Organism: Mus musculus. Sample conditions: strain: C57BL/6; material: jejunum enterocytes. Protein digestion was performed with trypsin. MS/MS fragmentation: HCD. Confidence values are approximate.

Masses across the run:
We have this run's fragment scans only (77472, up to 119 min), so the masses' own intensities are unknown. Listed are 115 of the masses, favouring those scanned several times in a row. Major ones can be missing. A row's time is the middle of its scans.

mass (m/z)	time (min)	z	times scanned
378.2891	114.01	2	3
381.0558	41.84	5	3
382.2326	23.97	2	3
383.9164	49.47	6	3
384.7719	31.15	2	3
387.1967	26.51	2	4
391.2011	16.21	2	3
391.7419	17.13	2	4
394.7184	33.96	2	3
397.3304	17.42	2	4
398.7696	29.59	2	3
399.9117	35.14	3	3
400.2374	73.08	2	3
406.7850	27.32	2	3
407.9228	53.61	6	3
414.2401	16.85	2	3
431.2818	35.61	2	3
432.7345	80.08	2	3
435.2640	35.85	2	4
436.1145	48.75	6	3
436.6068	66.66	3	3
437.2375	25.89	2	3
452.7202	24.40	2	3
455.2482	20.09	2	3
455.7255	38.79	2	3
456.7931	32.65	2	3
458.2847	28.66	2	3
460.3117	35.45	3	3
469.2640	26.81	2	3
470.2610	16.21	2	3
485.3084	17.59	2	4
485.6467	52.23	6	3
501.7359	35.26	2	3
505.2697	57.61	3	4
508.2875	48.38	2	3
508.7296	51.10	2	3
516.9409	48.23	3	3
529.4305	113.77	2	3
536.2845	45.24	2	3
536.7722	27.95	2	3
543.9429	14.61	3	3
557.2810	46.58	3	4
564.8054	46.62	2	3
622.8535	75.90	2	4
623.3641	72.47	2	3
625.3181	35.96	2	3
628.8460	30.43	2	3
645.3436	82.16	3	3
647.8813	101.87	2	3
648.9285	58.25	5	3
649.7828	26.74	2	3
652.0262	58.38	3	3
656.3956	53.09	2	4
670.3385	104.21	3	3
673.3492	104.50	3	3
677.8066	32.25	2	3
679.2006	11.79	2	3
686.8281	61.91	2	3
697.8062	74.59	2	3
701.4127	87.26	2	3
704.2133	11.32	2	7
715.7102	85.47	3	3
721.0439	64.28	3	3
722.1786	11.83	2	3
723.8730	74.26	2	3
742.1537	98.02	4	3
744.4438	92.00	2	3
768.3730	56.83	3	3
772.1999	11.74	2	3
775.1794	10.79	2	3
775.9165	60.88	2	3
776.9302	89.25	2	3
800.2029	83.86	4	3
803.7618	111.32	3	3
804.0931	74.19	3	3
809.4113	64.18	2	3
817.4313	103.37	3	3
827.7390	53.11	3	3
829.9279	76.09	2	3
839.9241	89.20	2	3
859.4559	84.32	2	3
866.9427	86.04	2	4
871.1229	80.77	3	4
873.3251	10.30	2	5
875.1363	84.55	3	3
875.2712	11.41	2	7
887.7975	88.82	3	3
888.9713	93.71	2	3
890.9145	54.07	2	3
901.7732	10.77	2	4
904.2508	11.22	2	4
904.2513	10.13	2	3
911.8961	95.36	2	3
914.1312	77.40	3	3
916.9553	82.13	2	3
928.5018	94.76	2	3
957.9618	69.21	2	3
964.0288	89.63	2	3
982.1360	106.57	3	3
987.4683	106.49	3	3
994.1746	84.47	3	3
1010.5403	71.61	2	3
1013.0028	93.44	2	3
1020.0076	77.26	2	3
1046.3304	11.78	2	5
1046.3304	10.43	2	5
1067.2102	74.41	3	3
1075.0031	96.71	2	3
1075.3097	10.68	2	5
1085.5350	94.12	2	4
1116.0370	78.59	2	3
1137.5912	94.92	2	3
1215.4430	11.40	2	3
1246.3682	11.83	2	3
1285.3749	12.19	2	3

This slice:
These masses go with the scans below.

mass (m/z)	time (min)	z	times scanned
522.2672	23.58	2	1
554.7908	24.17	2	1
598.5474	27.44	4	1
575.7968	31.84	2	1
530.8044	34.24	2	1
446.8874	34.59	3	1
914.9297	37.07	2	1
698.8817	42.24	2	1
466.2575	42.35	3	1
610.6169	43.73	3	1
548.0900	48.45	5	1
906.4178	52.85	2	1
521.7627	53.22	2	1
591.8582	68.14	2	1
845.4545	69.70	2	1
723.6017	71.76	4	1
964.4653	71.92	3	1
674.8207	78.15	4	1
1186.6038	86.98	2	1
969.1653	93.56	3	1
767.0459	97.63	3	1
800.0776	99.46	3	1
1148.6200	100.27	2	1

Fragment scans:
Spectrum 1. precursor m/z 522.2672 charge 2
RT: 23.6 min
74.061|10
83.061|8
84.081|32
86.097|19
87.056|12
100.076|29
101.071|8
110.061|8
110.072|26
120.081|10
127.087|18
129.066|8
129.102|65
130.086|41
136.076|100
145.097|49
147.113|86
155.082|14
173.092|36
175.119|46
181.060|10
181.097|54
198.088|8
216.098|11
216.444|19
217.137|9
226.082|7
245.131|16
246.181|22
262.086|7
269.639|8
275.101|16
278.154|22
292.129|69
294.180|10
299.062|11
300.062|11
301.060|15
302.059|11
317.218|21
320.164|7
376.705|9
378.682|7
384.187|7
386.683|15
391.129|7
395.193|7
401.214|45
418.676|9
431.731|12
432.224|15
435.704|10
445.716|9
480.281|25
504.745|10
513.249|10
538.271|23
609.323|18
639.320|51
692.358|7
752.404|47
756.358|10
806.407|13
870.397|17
Peak annotations: 136.08 is Imm-Y, 292.13 is b(2), 639.32 is y(5), 752.40 is y(6), 175.12 is y(1), 401.21 is y(3), 110.07 is Imm-H, 538.27 is y(4), 86.10 is Imm-L/I, 275.10 is b(2)-17, 432.22 is y(7)-17^2, 431.73 is y(7)-18^2, 74.06 is Imm-T, 376.71 is y(6)^2, 269.64 is y(4)^2, 101.07 is Imm-Q, 320.16 is y(5)^2, 384.19 is y(3)-17
Candidate: YQITHPER (very strong)

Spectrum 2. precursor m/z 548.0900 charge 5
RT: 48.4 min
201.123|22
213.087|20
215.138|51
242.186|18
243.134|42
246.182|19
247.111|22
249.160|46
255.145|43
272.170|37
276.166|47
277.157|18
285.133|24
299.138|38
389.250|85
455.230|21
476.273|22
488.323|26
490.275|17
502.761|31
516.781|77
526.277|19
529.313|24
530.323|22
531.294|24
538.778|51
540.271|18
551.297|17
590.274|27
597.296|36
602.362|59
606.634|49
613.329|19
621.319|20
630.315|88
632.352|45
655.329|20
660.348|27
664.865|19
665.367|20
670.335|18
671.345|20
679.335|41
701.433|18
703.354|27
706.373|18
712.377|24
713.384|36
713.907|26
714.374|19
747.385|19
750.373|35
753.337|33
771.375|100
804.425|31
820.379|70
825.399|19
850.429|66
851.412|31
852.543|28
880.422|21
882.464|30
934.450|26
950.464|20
Peak annotations: 630.32 is b(16)^3, 389.25 is y(3), 602.36 is y(5), 606.63 is b(15)^3, 276.17 is y(2), 679.34 is b(17)^3, 750.37 is b(19)^3, 488.32 is y(4), 285.13 is b(2), 526.28 is b(4), 701.43 is y(6)
Candidate: HFQLEQDKPKEQTAHAFVNVLTR (strong)

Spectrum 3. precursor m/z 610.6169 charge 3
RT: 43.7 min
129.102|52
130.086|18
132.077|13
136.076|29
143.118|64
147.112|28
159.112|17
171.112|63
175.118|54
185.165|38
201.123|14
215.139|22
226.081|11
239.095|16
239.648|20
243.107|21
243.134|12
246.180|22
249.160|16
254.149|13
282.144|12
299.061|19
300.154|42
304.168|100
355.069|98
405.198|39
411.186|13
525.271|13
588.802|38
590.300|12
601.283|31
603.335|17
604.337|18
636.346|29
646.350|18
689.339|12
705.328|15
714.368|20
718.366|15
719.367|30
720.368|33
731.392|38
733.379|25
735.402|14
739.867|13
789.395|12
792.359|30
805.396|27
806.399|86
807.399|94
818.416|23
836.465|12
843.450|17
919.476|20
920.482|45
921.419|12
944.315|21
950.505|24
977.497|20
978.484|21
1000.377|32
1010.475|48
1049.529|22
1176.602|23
Peak annotations: 129.10 is y(1)-18, 731.39 is y(6), 1000.38 is b(9), 601.28 is y(11)-17^2, 147.11 is y(1), 246.18 is y(2), 714.37 is y(6)-17, 130.09 is y(1)-17, 603.34 is y(5)
Candidate: C[+57.0215]SVQHDSN[+0.9840]AVQELDVK (moderate); C[+57.0215]SVQ[+0.9840]HDSNAVQELDVK (very weak)
Too few site-determining ions to place the modification firmly.

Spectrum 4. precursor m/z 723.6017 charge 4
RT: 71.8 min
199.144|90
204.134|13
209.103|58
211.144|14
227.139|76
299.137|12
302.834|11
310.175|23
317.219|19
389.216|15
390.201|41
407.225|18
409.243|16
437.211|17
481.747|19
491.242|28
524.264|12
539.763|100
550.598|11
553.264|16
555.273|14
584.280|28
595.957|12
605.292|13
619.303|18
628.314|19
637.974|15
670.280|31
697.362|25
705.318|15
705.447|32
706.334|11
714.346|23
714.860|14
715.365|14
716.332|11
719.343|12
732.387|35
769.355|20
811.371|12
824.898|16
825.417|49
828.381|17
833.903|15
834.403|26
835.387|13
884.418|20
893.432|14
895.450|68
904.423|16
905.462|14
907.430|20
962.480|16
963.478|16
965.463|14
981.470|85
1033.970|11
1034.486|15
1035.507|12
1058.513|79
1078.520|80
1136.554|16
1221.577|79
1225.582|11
Peak annotations: 539.76 is y(9)^2, 981.47 is y(8), 1078.52 is y(9), 209.10 is b(2), 825.42 is b(7), 670.28 is int PPC[+57.0215]SID, 491.24 is y(8)^2, 584.28 is b(5), 834.40 is b(14)^2+i, 697.36 is b(6), 310.18 is y(2), 907.43 is b(15)^2, 884.42 is y(7), 481.75 is b(8)^2, 828.38 is b(21)^3, 437.21 is b(4), 963.48 is b(8)+i, 409.24 is y(3), 962.48 is b(8), 824.90 is b(14)-18^2, 833.90 is b(14)^2, 389.22 is int FIQ, 965.46 is y(16)^2, 555.27 is b(9)^2, 605.29 is b(15)^3, 524.26 is y(4), 719.34 is precursor-17^4, 1225.58 is y(10), 1033.97 is y(17)^2
Candidate: HALDFIQHFNEGKEFPPC[+57.0215]SIDVYK (very strong)

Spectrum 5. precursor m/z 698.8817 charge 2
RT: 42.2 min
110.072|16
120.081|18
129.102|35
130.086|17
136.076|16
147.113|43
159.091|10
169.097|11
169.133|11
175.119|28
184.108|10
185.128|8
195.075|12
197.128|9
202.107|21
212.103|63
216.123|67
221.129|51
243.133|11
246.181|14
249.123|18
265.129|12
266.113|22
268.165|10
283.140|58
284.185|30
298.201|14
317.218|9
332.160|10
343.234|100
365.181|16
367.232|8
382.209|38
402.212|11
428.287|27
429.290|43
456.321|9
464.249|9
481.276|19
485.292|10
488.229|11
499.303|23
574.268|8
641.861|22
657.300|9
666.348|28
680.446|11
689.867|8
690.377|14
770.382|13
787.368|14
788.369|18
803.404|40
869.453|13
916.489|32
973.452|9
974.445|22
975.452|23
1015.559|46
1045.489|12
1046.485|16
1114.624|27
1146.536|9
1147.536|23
Peak annotations: 212.10 is b(2), 283.14 is b(3), 1015.56 is y(9), 147.11 is y(1), 803.40 is y(7), 382.21 is b(4), 129.10 is y(1)-18, 916.49 is y(8), 666.35 is y(6), 1114.62 is y(10), 641.86 is y(12)^2, 266.11 is b(3)-17, 481.28 is b(5), 130.09 is y(1)-17, 110.07 is Imm-H, 136.08 is Imm-Y, 365.18 is b(4)-17, 246.18 is y(2), 195.08 is b(2)-17, 265.13 is b(3)-18, 169.10 is int PA, 184.11 is a(2), 268.17 is int PAV, 317.22 is y(3), 464.25 is b(5)-17, 367.23 is int PAVV
Candidate: NPAVVLHGYEAVK (very strong)

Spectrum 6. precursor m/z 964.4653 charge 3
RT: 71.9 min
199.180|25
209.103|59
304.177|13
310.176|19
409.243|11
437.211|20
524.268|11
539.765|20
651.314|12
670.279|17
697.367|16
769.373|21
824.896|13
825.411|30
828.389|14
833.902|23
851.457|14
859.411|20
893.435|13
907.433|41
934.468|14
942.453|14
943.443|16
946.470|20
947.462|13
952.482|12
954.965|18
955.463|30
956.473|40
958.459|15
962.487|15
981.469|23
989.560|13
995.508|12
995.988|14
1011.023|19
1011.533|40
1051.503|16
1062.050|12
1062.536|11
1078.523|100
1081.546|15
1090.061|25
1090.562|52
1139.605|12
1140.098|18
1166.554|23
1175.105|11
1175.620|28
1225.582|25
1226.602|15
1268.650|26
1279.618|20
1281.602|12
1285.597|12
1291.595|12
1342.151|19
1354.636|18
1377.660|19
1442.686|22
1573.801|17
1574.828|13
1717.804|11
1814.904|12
Same neutral mass as scan 4, at another charge and at about the same time. Recurring here: that scan's b(15)^2, y(2), y(3), y(4), y(8), y(9), y(9)^2 and y(10).
Peak annotations: 1078.52 is y(9), 209.10 is b(2), 907.43 is b(15)^2, 825.41 is b(7), 1225.58 is y(10), 981.47 is y(8), 833.90 is b(14)^2, 769.37 is b(13)^2, 539.77 is y(9)^2, 437.21 is b(4), 1342.15 is y(22)^2, 310.18 is y(2), 1377.66 is y(23)^2, 1354.64 is y(11), 697.37 is b(6), 958.46 is precursor-18^3, 962.49 is b(8), 995.99 is b(17)-17^2, 947.46 is b(16)-17^2, 304.18 is b(3)-18, 824.90 is b(14)-18^2, 1285.60 is y(21)^2, 1291.60 is b(22)^2, 524.27 is y(4), 409.24 is y(3)
Candidate: HALDFIQHFNEGKEFPPC[+57.0215]SIDVYK (very strong)

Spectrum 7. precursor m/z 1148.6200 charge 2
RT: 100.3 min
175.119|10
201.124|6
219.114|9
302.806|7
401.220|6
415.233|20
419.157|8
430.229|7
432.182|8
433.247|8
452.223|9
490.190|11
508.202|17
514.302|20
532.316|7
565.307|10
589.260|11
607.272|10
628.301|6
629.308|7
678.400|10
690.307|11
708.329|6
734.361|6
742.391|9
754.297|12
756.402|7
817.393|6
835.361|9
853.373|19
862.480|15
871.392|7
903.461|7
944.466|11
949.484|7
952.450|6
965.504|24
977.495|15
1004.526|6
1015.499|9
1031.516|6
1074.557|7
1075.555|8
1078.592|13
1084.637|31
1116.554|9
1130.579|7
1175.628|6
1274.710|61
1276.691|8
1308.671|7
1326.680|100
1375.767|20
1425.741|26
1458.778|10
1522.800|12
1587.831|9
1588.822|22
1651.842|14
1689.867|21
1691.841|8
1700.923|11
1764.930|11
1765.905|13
Peak annotations: 1274.71 is y(11), 965.50 is y(8), 1375.77 is y(12), 415.23 is b(4)-18, 514.30 is b(5)-18, 1651.84 is y(14), 1078.59 is y(9), 1522.80 is y(13), 1764.93 is y(15), 1700.92 is y(15)-64, 175.12 is y(1), 565.31 is y(4), 678.40 is y(5), 452.22 is y(3), 219.11 is b(2), 433.25 is b(4), 532.32 is b(5), 903.46 is b(8)-18, 1004.53 is b(9)-18
Candidate: AFITVLEM[+15.9949]TPVLGTEIINYR (very strong)
Likely also present: DGTYAVTYVPLTAGMYTLTMK [z=2] - 508.20 is b(5), 607.27 is b(6), 756.40 is y(6), 871.39 is b(8), 944.47 is y(8), 1015.50 is y(9), 1116.55 is y(10), 1326.68 is y(12), 1588.82 is y(14), 1689.87 is y(15)

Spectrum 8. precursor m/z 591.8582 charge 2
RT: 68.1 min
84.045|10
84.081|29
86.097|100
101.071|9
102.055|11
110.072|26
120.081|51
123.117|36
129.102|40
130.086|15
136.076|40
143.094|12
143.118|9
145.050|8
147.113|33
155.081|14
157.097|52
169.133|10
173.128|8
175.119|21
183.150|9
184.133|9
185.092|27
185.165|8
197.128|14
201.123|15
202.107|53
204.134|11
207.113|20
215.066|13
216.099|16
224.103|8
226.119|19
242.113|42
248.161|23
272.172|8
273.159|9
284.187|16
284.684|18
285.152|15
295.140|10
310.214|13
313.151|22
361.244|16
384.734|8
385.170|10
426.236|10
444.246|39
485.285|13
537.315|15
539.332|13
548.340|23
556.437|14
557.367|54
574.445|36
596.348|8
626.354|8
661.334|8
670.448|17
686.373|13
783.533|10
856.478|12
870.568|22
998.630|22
Peak annotations: 86.10 is Imm-L/I, 557.37 is y(5), 157.10 is a(2), 242.11 is b(3), 129.10 is y(1)-18, 147.11 is y(1), 84.08 is Imm-K-17, 185.09 is b(2), 548.34 is y(11)^2, 248.16 is y(2), 870.57 is y(8), 313.15 is b(4), 998.63 is y(10), 226.12 is int PGA, 670.45 is y(6), 361.24 is y(3), 216.10 is int GAS, 130.09 is y(1)-17, 310.21 is int LPV, 539.33 is y(11)-18^2, 295.14 is b(4)-18, 783.53 is y(7), 426.24 is int PGASL, 626.35 is b(7), 224.10 is b(3)-18
Candidate: SPGASLLPVLTK (very strong)

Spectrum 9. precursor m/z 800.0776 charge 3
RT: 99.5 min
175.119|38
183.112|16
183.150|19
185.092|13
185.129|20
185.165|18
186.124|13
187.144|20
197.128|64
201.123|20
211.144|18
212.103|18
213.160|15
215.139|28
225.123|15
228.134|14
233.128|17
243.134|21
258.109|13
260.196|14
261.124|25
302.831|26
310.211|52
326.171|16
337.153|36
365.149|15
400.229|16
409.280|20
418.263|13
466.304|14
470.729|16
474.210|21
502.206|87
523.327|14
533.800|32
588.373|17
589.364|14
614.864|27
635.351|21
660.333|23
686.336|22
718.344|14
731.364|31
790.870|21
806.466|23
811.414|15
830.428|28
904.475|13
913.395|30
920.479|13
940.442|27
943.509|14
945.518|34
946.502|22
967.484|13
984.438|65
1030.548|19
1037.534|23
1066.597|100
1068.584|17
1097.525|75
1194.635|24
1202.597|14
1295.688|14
Peak annotations: 1066.60 is y(10), 197.13 is b(2), 310.21 is b(3), 533.80 is y(10)^2, 940.44 is b(9), 1194.64 is y(12), 806.47 is y(8), 201.12 is y(4)-17^2, 409.28 is b(4), 588.37 is y(6), 811.41 is b(8), 466.30 is b(5), 523.33 is b(6), 260.20 is y(2), 1295.69 is y(13), 418.26 is y(4)
Candidate: [+26.0157]-IGIVGGC[+57.0215]QEYTGAPYFAGISALK (strong)

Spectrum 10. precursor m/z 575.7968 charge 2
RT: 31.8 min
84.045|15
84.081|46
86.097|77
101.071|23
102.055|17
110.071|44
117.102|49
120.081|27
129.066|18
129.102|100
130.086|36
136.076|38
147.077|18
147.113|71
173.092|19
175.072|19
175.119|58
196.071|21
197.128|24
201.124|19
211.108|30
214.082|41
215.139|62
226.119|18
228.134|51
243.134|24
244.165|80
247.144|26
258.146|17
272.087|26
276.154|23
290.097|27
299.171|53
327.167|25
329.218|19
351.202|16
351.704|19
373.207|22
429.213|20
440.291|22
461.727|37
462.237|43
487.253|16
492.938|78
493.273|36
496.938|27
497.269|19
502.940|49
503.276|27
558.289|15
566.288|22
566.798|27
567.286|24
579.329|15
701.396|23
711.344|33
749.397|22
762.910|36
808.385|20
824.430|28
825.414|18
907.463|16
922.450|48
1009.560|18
Peak annotations: 129.10 is y(1)-18, 86.10 is Imm-L/I, 147.11 is y(1), 299.17 is a(3), 84.08 is Imm-K-17, 110.07 is Imm-H, 214.08 is b(2), 130.09 is y(1)-17, 711.34 is y(6), 824.43 is y(7), 566.80 is precursor-18^2, 327.17 is b(3), 567.29 is precursor-17^2, 276.15 is y(2), 373.21 is y(3), 196.07 is b(2)-18, 429.21 is b(8)-18^2, 129.07 is a(1), 102.06 is Imm-E, 258.15 is y(2)-18, 487.25 is y(4), 84.05 is Imm-E-18
Candidate: [+42.0106]-NGLLSHNPEK (moderate)

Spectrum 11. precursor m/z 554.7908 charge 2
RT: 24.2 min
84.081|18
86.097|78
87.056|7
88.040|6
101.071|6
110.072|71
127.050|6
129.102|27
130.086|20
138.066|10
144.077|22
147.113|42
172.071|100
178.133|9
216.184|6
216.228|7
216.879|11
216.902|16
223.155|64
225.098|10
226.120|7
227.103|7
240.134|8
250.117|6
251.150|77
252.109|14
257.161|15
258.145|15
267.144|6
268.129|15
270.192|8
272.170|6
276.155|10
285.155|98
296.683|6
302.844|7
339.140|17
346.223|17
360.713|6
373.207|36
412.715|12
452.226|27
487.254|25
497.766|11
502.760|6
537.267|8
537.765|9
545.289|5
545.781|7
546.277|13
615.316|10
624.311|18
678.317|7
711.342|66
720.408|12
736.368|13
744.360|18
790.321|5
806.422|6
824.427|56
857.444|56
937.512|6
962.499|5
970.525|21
Peak annotations: 172.07 is b(2), 285.16 is b(3), 86.10 is Imm-L/I, 110.07 is Imm-H, 711.34 is y(6), 824.43 is y(7), 147.11 is y(1), 373.21 is y(3), 452.23 is int LSHN, 129.10 is y(1)-18, 487.25 is y(4), 144.08 is a(2), 130.09 is y(1)-17, 624.31 is y(5), 84.08 is Imm-K-17, 339.14 is int SHN, 268.13 is b(3)-17, 257.16 is a(3), 258.15 is y(2)-18, 252.11 is int HN, 546.28 is precursor-17^2, 736.37 is b(7), 412.72 is y(7)^2, 497.77 is y(9)^2, 225.10 is int SH, 276.16 is y(2), 545.78 is precursor-18^2, 227.10 is int PE, 87.06 is a(1), 937.51 is y(8), 806.42 is y(7)-18, 267.14 is b(3)-18
Candidate: NGLLSHNPEK (very strong)
Likely also present: HLLEQTNPR [z=2] - 251.15 is b(2), 272.17 is y(2), 615.32 is y(5), 744.36 is y(6), 857.44 is y(7), 970.53 is y(8)

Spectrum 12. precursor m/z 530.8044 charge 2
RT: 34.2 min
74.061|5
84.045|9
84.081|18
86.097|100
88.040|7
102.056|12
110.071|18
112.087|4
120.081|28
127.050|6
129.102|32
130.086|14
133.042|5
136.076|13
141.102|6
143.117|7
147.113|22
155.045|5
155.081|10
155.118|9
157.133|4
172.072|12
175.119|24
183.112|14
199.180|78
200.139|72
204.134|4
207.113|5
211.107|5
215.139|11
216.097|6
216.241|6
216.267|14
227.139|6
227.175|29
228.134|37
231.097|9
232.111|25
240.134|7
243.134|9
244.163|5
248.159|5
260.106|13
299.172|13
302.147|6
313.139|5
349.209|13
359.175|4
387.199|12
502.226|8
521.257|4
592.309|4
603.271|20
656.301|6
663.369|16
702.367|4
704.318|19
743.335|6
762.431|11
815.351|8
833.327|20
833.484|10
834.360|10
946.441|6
Peak annotations: 86.10 is Imm-L/I, 200.14 is a(2), 228.13 is b(2), 129.10 is y(1)-18, 147.11 is y(1), 84.08 is Imm-K-17, 663.37 is y(6), 130.09 is y(1)-17, 299.17 is b(3), 349.21 is y(3), 762.43 is y(7), 833.48 is y(8), 84.05 is Imm-Q-17, 74.06 is Imm-T, 211.11 is b(2)-17, 248.16 is y(2)
Candidate: NLAVSQVTTK (very strong)

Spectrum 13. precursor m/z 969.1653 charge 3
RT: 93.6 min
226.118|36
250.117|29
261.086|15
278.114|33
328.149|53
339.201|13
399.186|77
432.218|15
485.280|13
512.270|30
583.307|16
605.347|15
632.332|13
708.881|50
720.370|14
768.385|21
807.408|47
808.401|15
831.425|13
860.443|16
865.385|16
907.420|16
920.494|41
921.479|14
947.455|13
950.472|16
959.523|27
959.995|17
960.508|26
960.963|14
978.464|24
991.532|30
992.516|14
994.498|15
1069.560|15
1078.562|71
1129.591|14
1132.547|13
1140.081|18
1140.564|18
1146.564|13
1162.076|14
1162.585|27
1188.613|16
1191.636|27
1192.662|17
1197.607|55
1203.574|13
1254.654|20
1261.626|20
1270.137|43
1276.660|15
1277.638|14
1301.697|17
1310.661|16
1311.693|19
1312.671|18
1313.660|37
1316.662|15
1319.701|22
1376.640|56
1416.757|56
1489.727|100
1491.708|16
Peak annotations: 1489.73 is b(15), 399.19 is b(4), 1078.56 is y(10), 1376.64 is b(14), 1416.76 is y(14), 1197.61 is y(24)^2, 328.15 is b(3), 708.88 is y(14)^2, 807.41 is y(7), 920.49 is y(8), 226.12 is int PGA, 512.27 is b(5), 991.53 is y(9), 1191.64 is y(11), 1319.70 is y(13), 768.39 is b(8), 1301.70 is y(13)-18, 1188.61 is y(24)-18^2, 583.31 is b(6), 1069.56 is y(21)^2, 605.35 is y(5), 720.37 is y(6), 339.20 is int LPGA
Candidate: [+42.0106]-VADALANAAGHLDDLPGALSALSDLHAHK (moderate)

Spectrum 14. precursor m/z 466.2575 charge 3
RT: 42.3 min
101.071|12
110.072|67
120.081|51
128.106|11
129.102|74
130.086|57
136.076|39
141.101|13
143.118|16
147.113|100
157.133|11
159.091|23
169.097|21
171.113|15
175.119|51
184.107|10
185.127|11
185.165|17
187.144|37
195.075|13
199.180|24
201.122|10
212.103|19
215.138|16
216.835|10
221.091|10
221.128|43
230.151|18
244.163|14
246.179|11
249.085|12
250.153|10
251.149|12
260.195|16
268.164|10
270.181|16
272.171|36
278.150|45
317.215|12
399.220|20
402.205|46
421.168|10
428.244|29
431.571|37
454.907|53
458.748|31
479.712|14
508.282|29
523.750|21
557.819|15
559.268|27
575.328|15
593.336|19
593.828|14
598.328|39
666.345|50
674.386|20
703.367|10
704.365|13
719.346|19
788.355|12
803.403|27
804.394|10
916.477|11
The same neutral mass as scan 5, at another charge and at about the same time. Recurring here: scan 5's b(2), y(1), y(2), y(3), y(6) and y(7).
Peak annotations: 147.11 is y(1), 129.10 is y(1)-18, 110.07 is Imm-H, 130.09 is y(1)-17, 666.35 is y(6), 402.21 is y(7)^2, 136.08 is Imm-Y, 458.75 is y(8)^2, 508.28 is y(9)^2, 428.24 is y(12)^3, 803.40 is y(7), 593.34 is y(11)^2, 212.10 is b(2), 270.18 is int AVV, 557.82 is y(10)^2, 195.08 is b(2)-17, 317.22 is y(3), 246.18 is y(2), 268.16 is int PAV, 184.11 is a(2), 421.17 is int GYEA
Candidate: NPAVVLHGYEAVK (very strong)

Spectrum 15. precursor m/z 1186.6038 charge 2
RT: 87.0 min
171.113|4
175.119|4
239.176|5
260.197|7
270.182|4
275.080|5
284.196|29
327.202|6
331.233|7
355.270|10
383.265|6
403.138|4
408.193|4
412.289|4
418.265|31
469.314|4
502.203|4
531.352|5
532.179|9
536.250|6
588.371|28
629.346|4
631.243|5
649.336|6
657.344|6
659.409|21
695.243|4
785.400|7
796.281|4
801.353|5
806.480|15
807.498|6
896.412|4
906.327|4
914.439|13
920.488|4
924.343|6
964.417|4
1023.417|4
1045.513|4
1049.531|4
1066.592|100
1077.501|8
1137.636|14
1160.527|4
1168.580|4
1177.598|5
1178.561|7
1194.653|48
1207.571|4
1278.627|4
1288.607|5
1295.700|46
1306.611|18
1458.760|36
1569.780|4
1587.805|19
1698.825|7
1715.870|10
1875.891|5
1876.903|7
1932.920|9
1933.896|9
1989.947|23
Relative to scan 9, this peptide measures about 26.02 Da lighter. Recurring here: scan 9's y(2), y(4), y(6), y(8), y(10), y(12) and y(13). Moved by the same mass: scan 9's b(2) to 171.11, b(3) to 284.20, b(4) to 383.27, b(8) to 785.40, b(9) to 914.44.
Peak annotations: 1066.59 is y(10), 1194.65 is y(12), 1295.70 is y(13), 1458.76 is y(14), 418.27 is y(4), 284.20 is b(3), 588.37 is y(6), 1989.95 is y(19), 659.41 is y(7), 1587.81 is y(15), 1306.61 is b(13), 806.48 is y(8), 1137.64 is y(11), 914.44 is b(9), 1715.87 is y(16), 355.27 is a(4), 1932.92 is y(18), 1077.50 is b(10), 1876.90 is y(17)+i, 260.20 is y(2), 1178.56 is b(11), 785.40 is b(8), 1698.83 is y(16)-17, 331.23 is y(3), 327.20 is int GIVG, 383.27 is b(4), 649.34 is int PYFAGI, 536.25 is int PYFAG, 657.34 is b(7), 1875.89 is y(17), 1288.61 is b(13)-18, 531.35 is y(5), 1177.60 is precursor-18^2, 275.08 is int GGC[+57.0215], 171.11 is b(2), 629.35 is a(7), 403.14 is int GGC[+57.0215]Q, 1569.78 is y(15)-18, 1160.53 is b(11)-18, 270.18 is int GIV, 408.19 is int PYF
Candidate: IGIVGGC[+57.0215]QEYTGAPYFAGISALK (very strong)

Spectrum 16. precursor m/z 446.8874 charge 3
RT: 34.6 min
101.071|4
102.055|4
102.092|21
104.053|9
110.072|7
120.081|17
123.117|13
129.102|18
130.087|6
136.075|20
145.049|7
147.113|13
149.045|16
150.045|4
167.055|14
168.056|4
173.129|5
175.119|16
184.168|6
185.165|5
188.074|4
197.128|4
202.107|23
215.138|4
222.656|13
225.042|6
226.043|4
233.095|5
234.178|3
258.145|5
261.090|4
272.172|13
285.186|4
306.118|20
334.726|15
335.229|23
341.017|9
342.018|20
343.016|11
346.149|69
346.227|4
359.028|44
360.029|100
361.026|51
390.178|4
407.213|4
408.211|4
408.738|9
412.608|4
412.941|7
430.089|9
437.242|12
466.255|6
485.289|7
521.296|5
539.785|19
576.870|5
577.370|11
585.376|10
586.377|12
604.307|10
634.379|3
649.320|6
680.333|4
Peak annotations: 539.79 is y(8)^2, 120.08 is Imm-F, 175.12 is y(1), 222.66 is y(3)^2, 604.31 is y(9)^2, 408.74 is y(6)^2, 104.05 is Imm-M, 466.26 is y(7)^2, 233.10 is a(2), 102.06 is Imm-E, 261.09 is b(2)
Candidate: MEFDEKDLRR (strong)

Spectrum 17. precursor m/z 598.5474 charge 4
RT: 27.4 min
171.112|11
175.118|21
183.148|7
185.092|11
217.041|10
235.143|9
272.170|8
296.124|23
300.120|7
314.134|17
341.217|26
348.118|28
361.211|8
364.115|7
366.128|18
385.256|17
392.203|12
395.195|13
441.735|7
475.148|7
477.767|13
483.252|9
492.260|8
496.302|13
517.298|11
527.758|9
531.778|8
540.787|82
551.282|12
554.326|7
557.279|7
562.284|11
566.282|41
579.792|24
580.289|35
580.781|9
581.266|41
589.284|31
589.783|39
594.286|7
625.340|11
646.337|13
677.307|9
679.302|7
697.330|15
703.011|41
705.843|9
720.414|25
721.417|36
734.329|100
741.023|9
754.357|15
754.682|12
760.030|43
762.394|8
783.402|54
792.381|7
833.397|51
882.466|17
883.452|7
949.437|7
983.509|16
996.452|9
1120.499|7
Peak annotations: 760.03 is y(20)^3, 703.01 is y(18)^3, 579.79 is y(10)^2, 175.12 is y(1), 496.30 is y(4), 551.28 is y(9)^2, 171.11 is b(2), 625.34 is y(5), 741.02 is y(19)^3, 762.39 is y(6), 594.29 is precursor-17^4
Candidate: IGNPLDRDTNHGPQNHEAHLR (strong)

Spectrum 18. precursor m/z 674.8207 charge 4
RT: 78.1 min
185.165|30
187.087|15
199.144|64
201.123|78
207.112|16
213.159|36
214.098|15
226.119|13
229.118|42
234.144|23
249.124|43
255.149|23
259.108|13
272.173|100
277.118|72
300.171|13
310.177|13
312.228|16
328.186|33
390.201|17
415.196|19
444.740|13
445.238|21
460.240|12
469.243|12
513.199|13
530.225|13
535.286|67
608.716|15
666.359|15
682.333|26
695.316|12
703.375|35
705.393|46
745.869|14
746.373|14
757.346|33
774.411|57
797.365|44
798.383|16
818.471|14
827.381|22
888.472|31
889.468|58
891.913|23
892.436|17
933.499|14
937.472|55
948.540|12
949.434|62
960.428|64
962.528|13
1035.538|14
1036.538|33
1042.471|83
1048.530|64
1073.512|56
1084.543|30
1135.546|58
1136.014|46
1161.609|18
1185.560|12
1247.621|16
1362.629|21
Peak annotations: 1042.47 is y(16)^2, 199.14 is b(2), 949.43 is y(15)^2, 774.41 is y(7), 937.47 is y(8), 703.38 is y(6), 757.35 is y(17)^3, 328.19 is b(3), 1084.54 is y(9), 891.91 is y(14)^2, 234.14 is y(2), 1362.63 is y(11), 746.37 is y(12)^2+i, 745.87 is y(12)^2, 310.18 is b(3)-18, 460.24 is y(4), 695.32 is y(16)^3, 469.24 is y(8)^2
Candidate: VVEVWWDEYKDYFYASRPESK (very strong)
Likely also present: WLDDIGLPQYK [z=2] - 300.17 is b(2), 415.20 is b(3), 530.23 is b(4), 535.29 is y(4), 705.39 is y(6), 818.47 is y(7), 933.50 is y(8), 1048.53 is y(9), 1161.61 is y(10)

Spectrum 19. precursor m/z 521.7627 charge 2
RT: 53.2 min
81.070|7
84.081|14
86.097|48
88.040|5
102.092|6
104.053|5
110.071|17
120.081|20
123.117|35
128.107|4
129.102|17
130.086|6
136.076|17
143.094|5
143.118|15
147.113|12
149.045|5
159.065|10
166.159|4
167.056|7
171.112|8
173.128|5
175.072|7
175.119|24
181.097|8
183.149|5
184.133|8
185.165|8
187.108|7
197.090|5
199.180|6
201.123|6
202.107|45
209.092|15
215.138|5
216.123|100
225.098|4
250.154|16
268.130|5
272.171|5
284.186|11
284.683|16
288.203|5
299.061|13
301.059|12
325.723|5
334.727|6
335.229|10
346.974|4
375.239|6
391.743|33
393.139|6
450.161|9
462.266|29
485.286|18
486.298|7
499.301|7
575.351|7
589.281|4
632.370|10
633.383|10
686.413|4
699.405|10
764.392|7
Peak annotations: 86.10 is Imm-L/I, 462.27 is y(4), 175.12 is y(1), 209.09 is b(2), 632.37 is y(6), 450.16 is b(5)-18, 181.10 is a(2), 575.35 is y(5), 393.14 is b(4)-18, 375.24 is y(3), 288.20 is y(2), 88.04 is Imm-D
Candidate: [-17.0265]-QPDSGISSIR (very strong)

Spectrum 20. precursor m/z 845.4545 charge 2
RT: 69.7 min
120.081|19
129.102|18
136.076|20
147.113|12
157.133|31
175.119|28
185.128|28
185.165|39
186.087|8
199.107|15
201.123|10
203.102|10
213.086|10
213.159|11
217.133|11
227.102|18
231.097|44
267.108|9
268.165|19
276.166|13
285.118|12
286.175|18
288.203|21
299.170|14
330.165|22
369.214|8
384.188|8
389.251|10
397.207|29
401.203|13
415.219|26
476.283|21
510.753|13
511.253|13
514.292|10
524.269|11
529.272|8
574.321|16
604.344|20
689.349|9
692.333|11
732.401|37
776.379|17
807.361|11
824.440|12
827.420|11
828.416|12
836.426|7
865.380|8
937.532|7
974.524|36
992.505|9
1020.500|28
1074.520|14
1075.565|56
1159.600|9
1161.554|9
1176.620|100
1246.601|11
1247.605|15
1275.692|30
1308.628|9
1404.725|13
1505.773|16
Peak annotations: 1176.62 is y(10), 1075.57 is y(9), 231.10 is int TE, 732.40 is y(6), 974.52 is y(8), 157.13 is a(2), 1275.69 is y(11), 397.21 is b(4)-18, 185.13 is b(2), 175.12 is y(1), 415.22 is b(4), 330.17 is int TEV, 476.28 is y(4), 604.34 is y(5), 268.17 is b(3)-18, 286.18 is b(3), 1505.77 is y(13), 276.17 is y(2), 1404.73 is y(12), 827.42 is b(8)-18, 389.25 is y(3), 213.09 is int TE-18, 203.10 is int TT, 201.12 is int VT, 514.29 is b(5), 1159.60 is y(10)-17
Candidate: AITEVTTELQQSLTR (very strong)

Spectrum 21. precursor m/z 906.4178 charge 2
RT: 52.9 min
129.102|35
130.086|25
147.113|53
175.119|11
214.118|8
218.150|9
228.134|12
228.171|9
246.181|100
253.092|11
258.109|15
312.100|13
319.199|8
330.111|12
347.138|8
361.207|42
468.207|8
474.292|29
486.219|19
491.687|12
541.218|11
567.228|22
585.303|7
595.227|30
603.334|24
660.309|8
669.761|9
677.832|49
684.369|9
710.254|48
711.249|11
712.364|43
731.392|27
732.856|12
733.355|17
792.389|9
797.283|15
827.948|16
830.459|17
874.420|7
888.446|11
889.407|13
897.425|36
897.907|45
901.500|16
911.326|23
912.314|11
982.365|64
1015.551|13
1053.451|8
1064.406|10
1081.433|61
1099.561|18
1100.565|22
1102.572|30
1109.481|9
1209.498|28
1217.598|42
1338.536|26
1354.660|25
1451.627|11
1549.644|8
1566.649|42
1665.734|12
Peak annotations: 246.18 is y(2), 982.37 is b(9), 1081.43 is b(10), 147.11 is y(1), 677.83 is y(12)^2, 710.25 is b(6), 897.91 is precursor-17^2, 1217.60 is y(11), 361.21 is y(3), 1566.65 is b(14), 129.10 is y(1)-18, 595.23 is b(5), 1102.57 is y(10), 474.29 is y(4), 1209.50 is b(11), 731.39 is y(6), 1338.54 is b(12), 130.09 is y(1)-17, 1354.66 is y(12), 603.33 is y(5), 911.33 is b(8), 486.22 is int QELD, 733.36 is y(13)-18^2+i, 830.46 is y(7), 901.50 is y(8), 258.11 is int QE, 797.28 is b(7), 312.10 is b(3)-18, 491.69 is b(9)^2, 330.11 is b(3), 228.13 is int VQ, 732.86 is y(13)-18^2, 1451.63 is b(13), 253.09 is int HD, 541.22 is b(10)^2, 1064.41 is b(10)-17, 228.17 is y(2)-18
Candidate: C[+39.9949]SVQHDSNAVQELDVK (moderate)

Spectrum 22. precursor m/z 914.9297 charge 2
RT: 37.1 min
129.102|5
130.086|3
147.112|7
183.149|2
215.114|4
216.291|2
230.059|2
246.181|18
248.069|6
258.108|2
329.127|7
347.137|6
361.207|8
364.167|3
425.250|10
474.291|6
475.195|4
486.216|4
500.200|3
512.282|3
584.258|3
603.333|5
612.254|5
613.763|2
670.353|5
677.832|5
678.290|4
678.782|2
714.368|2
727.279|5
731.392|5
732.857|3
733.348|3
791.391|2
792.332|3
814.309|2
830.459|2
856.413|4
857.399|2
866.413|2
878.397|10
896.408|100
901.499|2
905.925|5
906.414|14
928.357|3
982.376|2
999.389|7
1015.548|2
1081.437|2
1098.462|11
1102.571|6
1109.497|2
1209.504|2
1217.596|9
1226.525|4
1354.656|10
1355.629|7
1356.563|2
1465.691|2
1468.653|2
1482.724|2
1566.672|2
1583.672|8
Peak annotations: 246.18 is y(2), 906.41 is precursor-17^2, 1098.46 is b(10), 1354.66 is y(12), 1217.60 is y(11), 361.21 is y(3), 1583.67 is b(14), 329.13 is b(3)-18, 147.11 is y(1), 999.39 is b(9), 347.14 is b(3), 1102.57 is y(10), 248.07 is b(2), 474.29 is y(4), 731.39 is y(6), 603.33 is y(5), 727.28 is b(6), 677.83 is y(12)^2, 612.25 is b(5), 905.93 is precursor-18^2, 129.10 is y(1)-18, 486.22 is int QELD, 1226.53 is b(11), 475.20 is b(4), 678.29 is b(12)^2, 130.09 is y(1)-17, 733.35 is y(13)-17^2, 928.36 is b(8), 584.26 is a(5), 500.20 is b(9)^2, 732.86 is y(13)-18^2, 792.33 is b(14)^2, 613.76 is b(11)^2, 258.11 is int QE, 1081.44 is b(10)-17, 901.50 is y(8), 814.31 is b(7), 1468.65 is b(13), 830.46 is y(7), 714.37 is y(6)-17, 230.06 is b(2)-18, 791.39 is y(14)^2, 1015.55 is y(9), 1465.69 is y(13)-17, 1482.72 is y(13)
Candidate: C[+57.0215]SVQHDSNAVQELDVK (very strong)

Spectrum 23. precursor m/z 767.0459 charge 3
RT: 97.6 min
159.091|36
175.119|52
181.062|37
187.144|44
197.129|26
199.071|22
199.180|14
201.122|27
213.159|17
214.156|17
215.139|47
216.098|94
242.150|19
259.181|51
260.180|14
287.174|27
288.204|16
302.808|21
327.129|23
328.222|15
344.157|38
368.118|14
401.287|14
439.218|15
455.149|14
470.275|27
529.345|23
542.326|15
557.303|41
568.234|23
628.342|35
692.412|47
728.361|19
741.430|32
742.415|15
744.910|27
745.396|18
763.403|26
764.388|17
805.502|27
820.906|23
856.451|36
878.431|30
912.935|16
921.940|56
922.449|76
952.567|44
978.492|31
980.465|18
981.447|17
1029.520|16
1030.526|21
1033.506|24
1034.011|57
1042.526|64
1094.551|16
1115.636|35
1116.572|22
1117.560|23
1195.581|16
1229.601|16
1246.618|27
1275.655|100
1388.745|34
Peak annotations: 1275.66 is y(9), 216.10 is b(2), 922.45 is y(14)^2+i, 1042.53 is y(16)^2, 1034.01 is y(16)-17^2, 921.94 is y(14)^2, 175.12 is y(1), 692.41 is y(5), 952.57 is y(7), 344.16 is b(3), 1115.64 is y(8), 1388.75 is y(10), 978.49 is y(15)^2, 878.43 is y(13)^2, 805.50 is y(6), 201.12 is int LS, 763.40 is y(11)^2, 1033.51 is y(16)-18^2, 820.91 is y(12)^2, 327.13 is b(3)-17, 529.35 is y(4), 199.07 is b(2)-17, 242.15 is int QL, 214.16 is int QL-28, 912.94 is y(14)-18^2, 288.20 is y(2), 455.15 is int SN[+0.9840]DH, 368.12 is int N[+0.9840]DH, 401.29 is y(3)
Candidate: SQQLSN[+0.9840]DHIC[+57.0215]YFLYQILR (very strong)

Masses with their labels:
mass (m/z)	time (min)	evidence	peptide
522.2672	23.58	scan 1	YQITHPER
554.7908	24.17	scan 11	NGLLSHNPEK
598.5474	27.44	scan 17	IGNPLDRDTNHGPQNHEAHLR
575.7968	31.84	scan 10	[+42.0106]-NGLLSHNPEK (uncertain)
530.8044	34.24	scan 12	NLAVSQVTTK
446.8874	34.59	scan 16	MEFDEKDLRR
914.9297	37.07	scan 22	C[+57.0215]SVQHDSNAVQELDVK
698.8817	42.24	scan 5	NPAVVLHGYEAVK
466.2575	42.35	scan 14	NPAVVLHGYEAVK
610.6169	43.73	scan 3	C[+57.0215]SVQHDSN[+0.9840]AVQELDVK (site uncertain)
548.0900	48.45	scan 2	HFQLEQDKPKEQTAHAFVNVLTR
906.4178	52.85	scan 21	C[+39.9949]SVQHDSNAVQELDVK (uncertain)
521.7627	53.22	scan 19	[-17.0265]-QPDSGISSIR
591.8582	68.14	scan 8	SPGASLLPVLTK
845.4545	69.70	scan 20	AITEVTTELQQSLTR
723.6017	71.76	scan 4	HALDFIQHFNEGKEFPPC[+57.0215]SIDVYK
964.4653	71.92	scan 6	HALDFIQHFNEGKEFPPC[+57.0215]SIDVYK
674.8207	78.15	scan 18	VVEVWWDEYKDYFYASRPESK
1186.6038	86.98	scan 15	IGIVGGC[+57.0215]QEYTGAPYFAGISALK
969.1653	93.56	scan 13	[+42.0106]-VADALANAAGHLDDLPGALSALSDLHAHK (uncertain)
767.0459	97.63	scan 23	SQQLSN[+0.9840]DHIC[+57.0215]YFLYQILR
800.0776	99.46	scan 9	[+26.0157]-IGIVGGC[+57.0215]QEYTGAPYFAGISALK
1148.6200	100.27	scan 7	AFITVLEM[+15.9949]TPVLGTEIINYR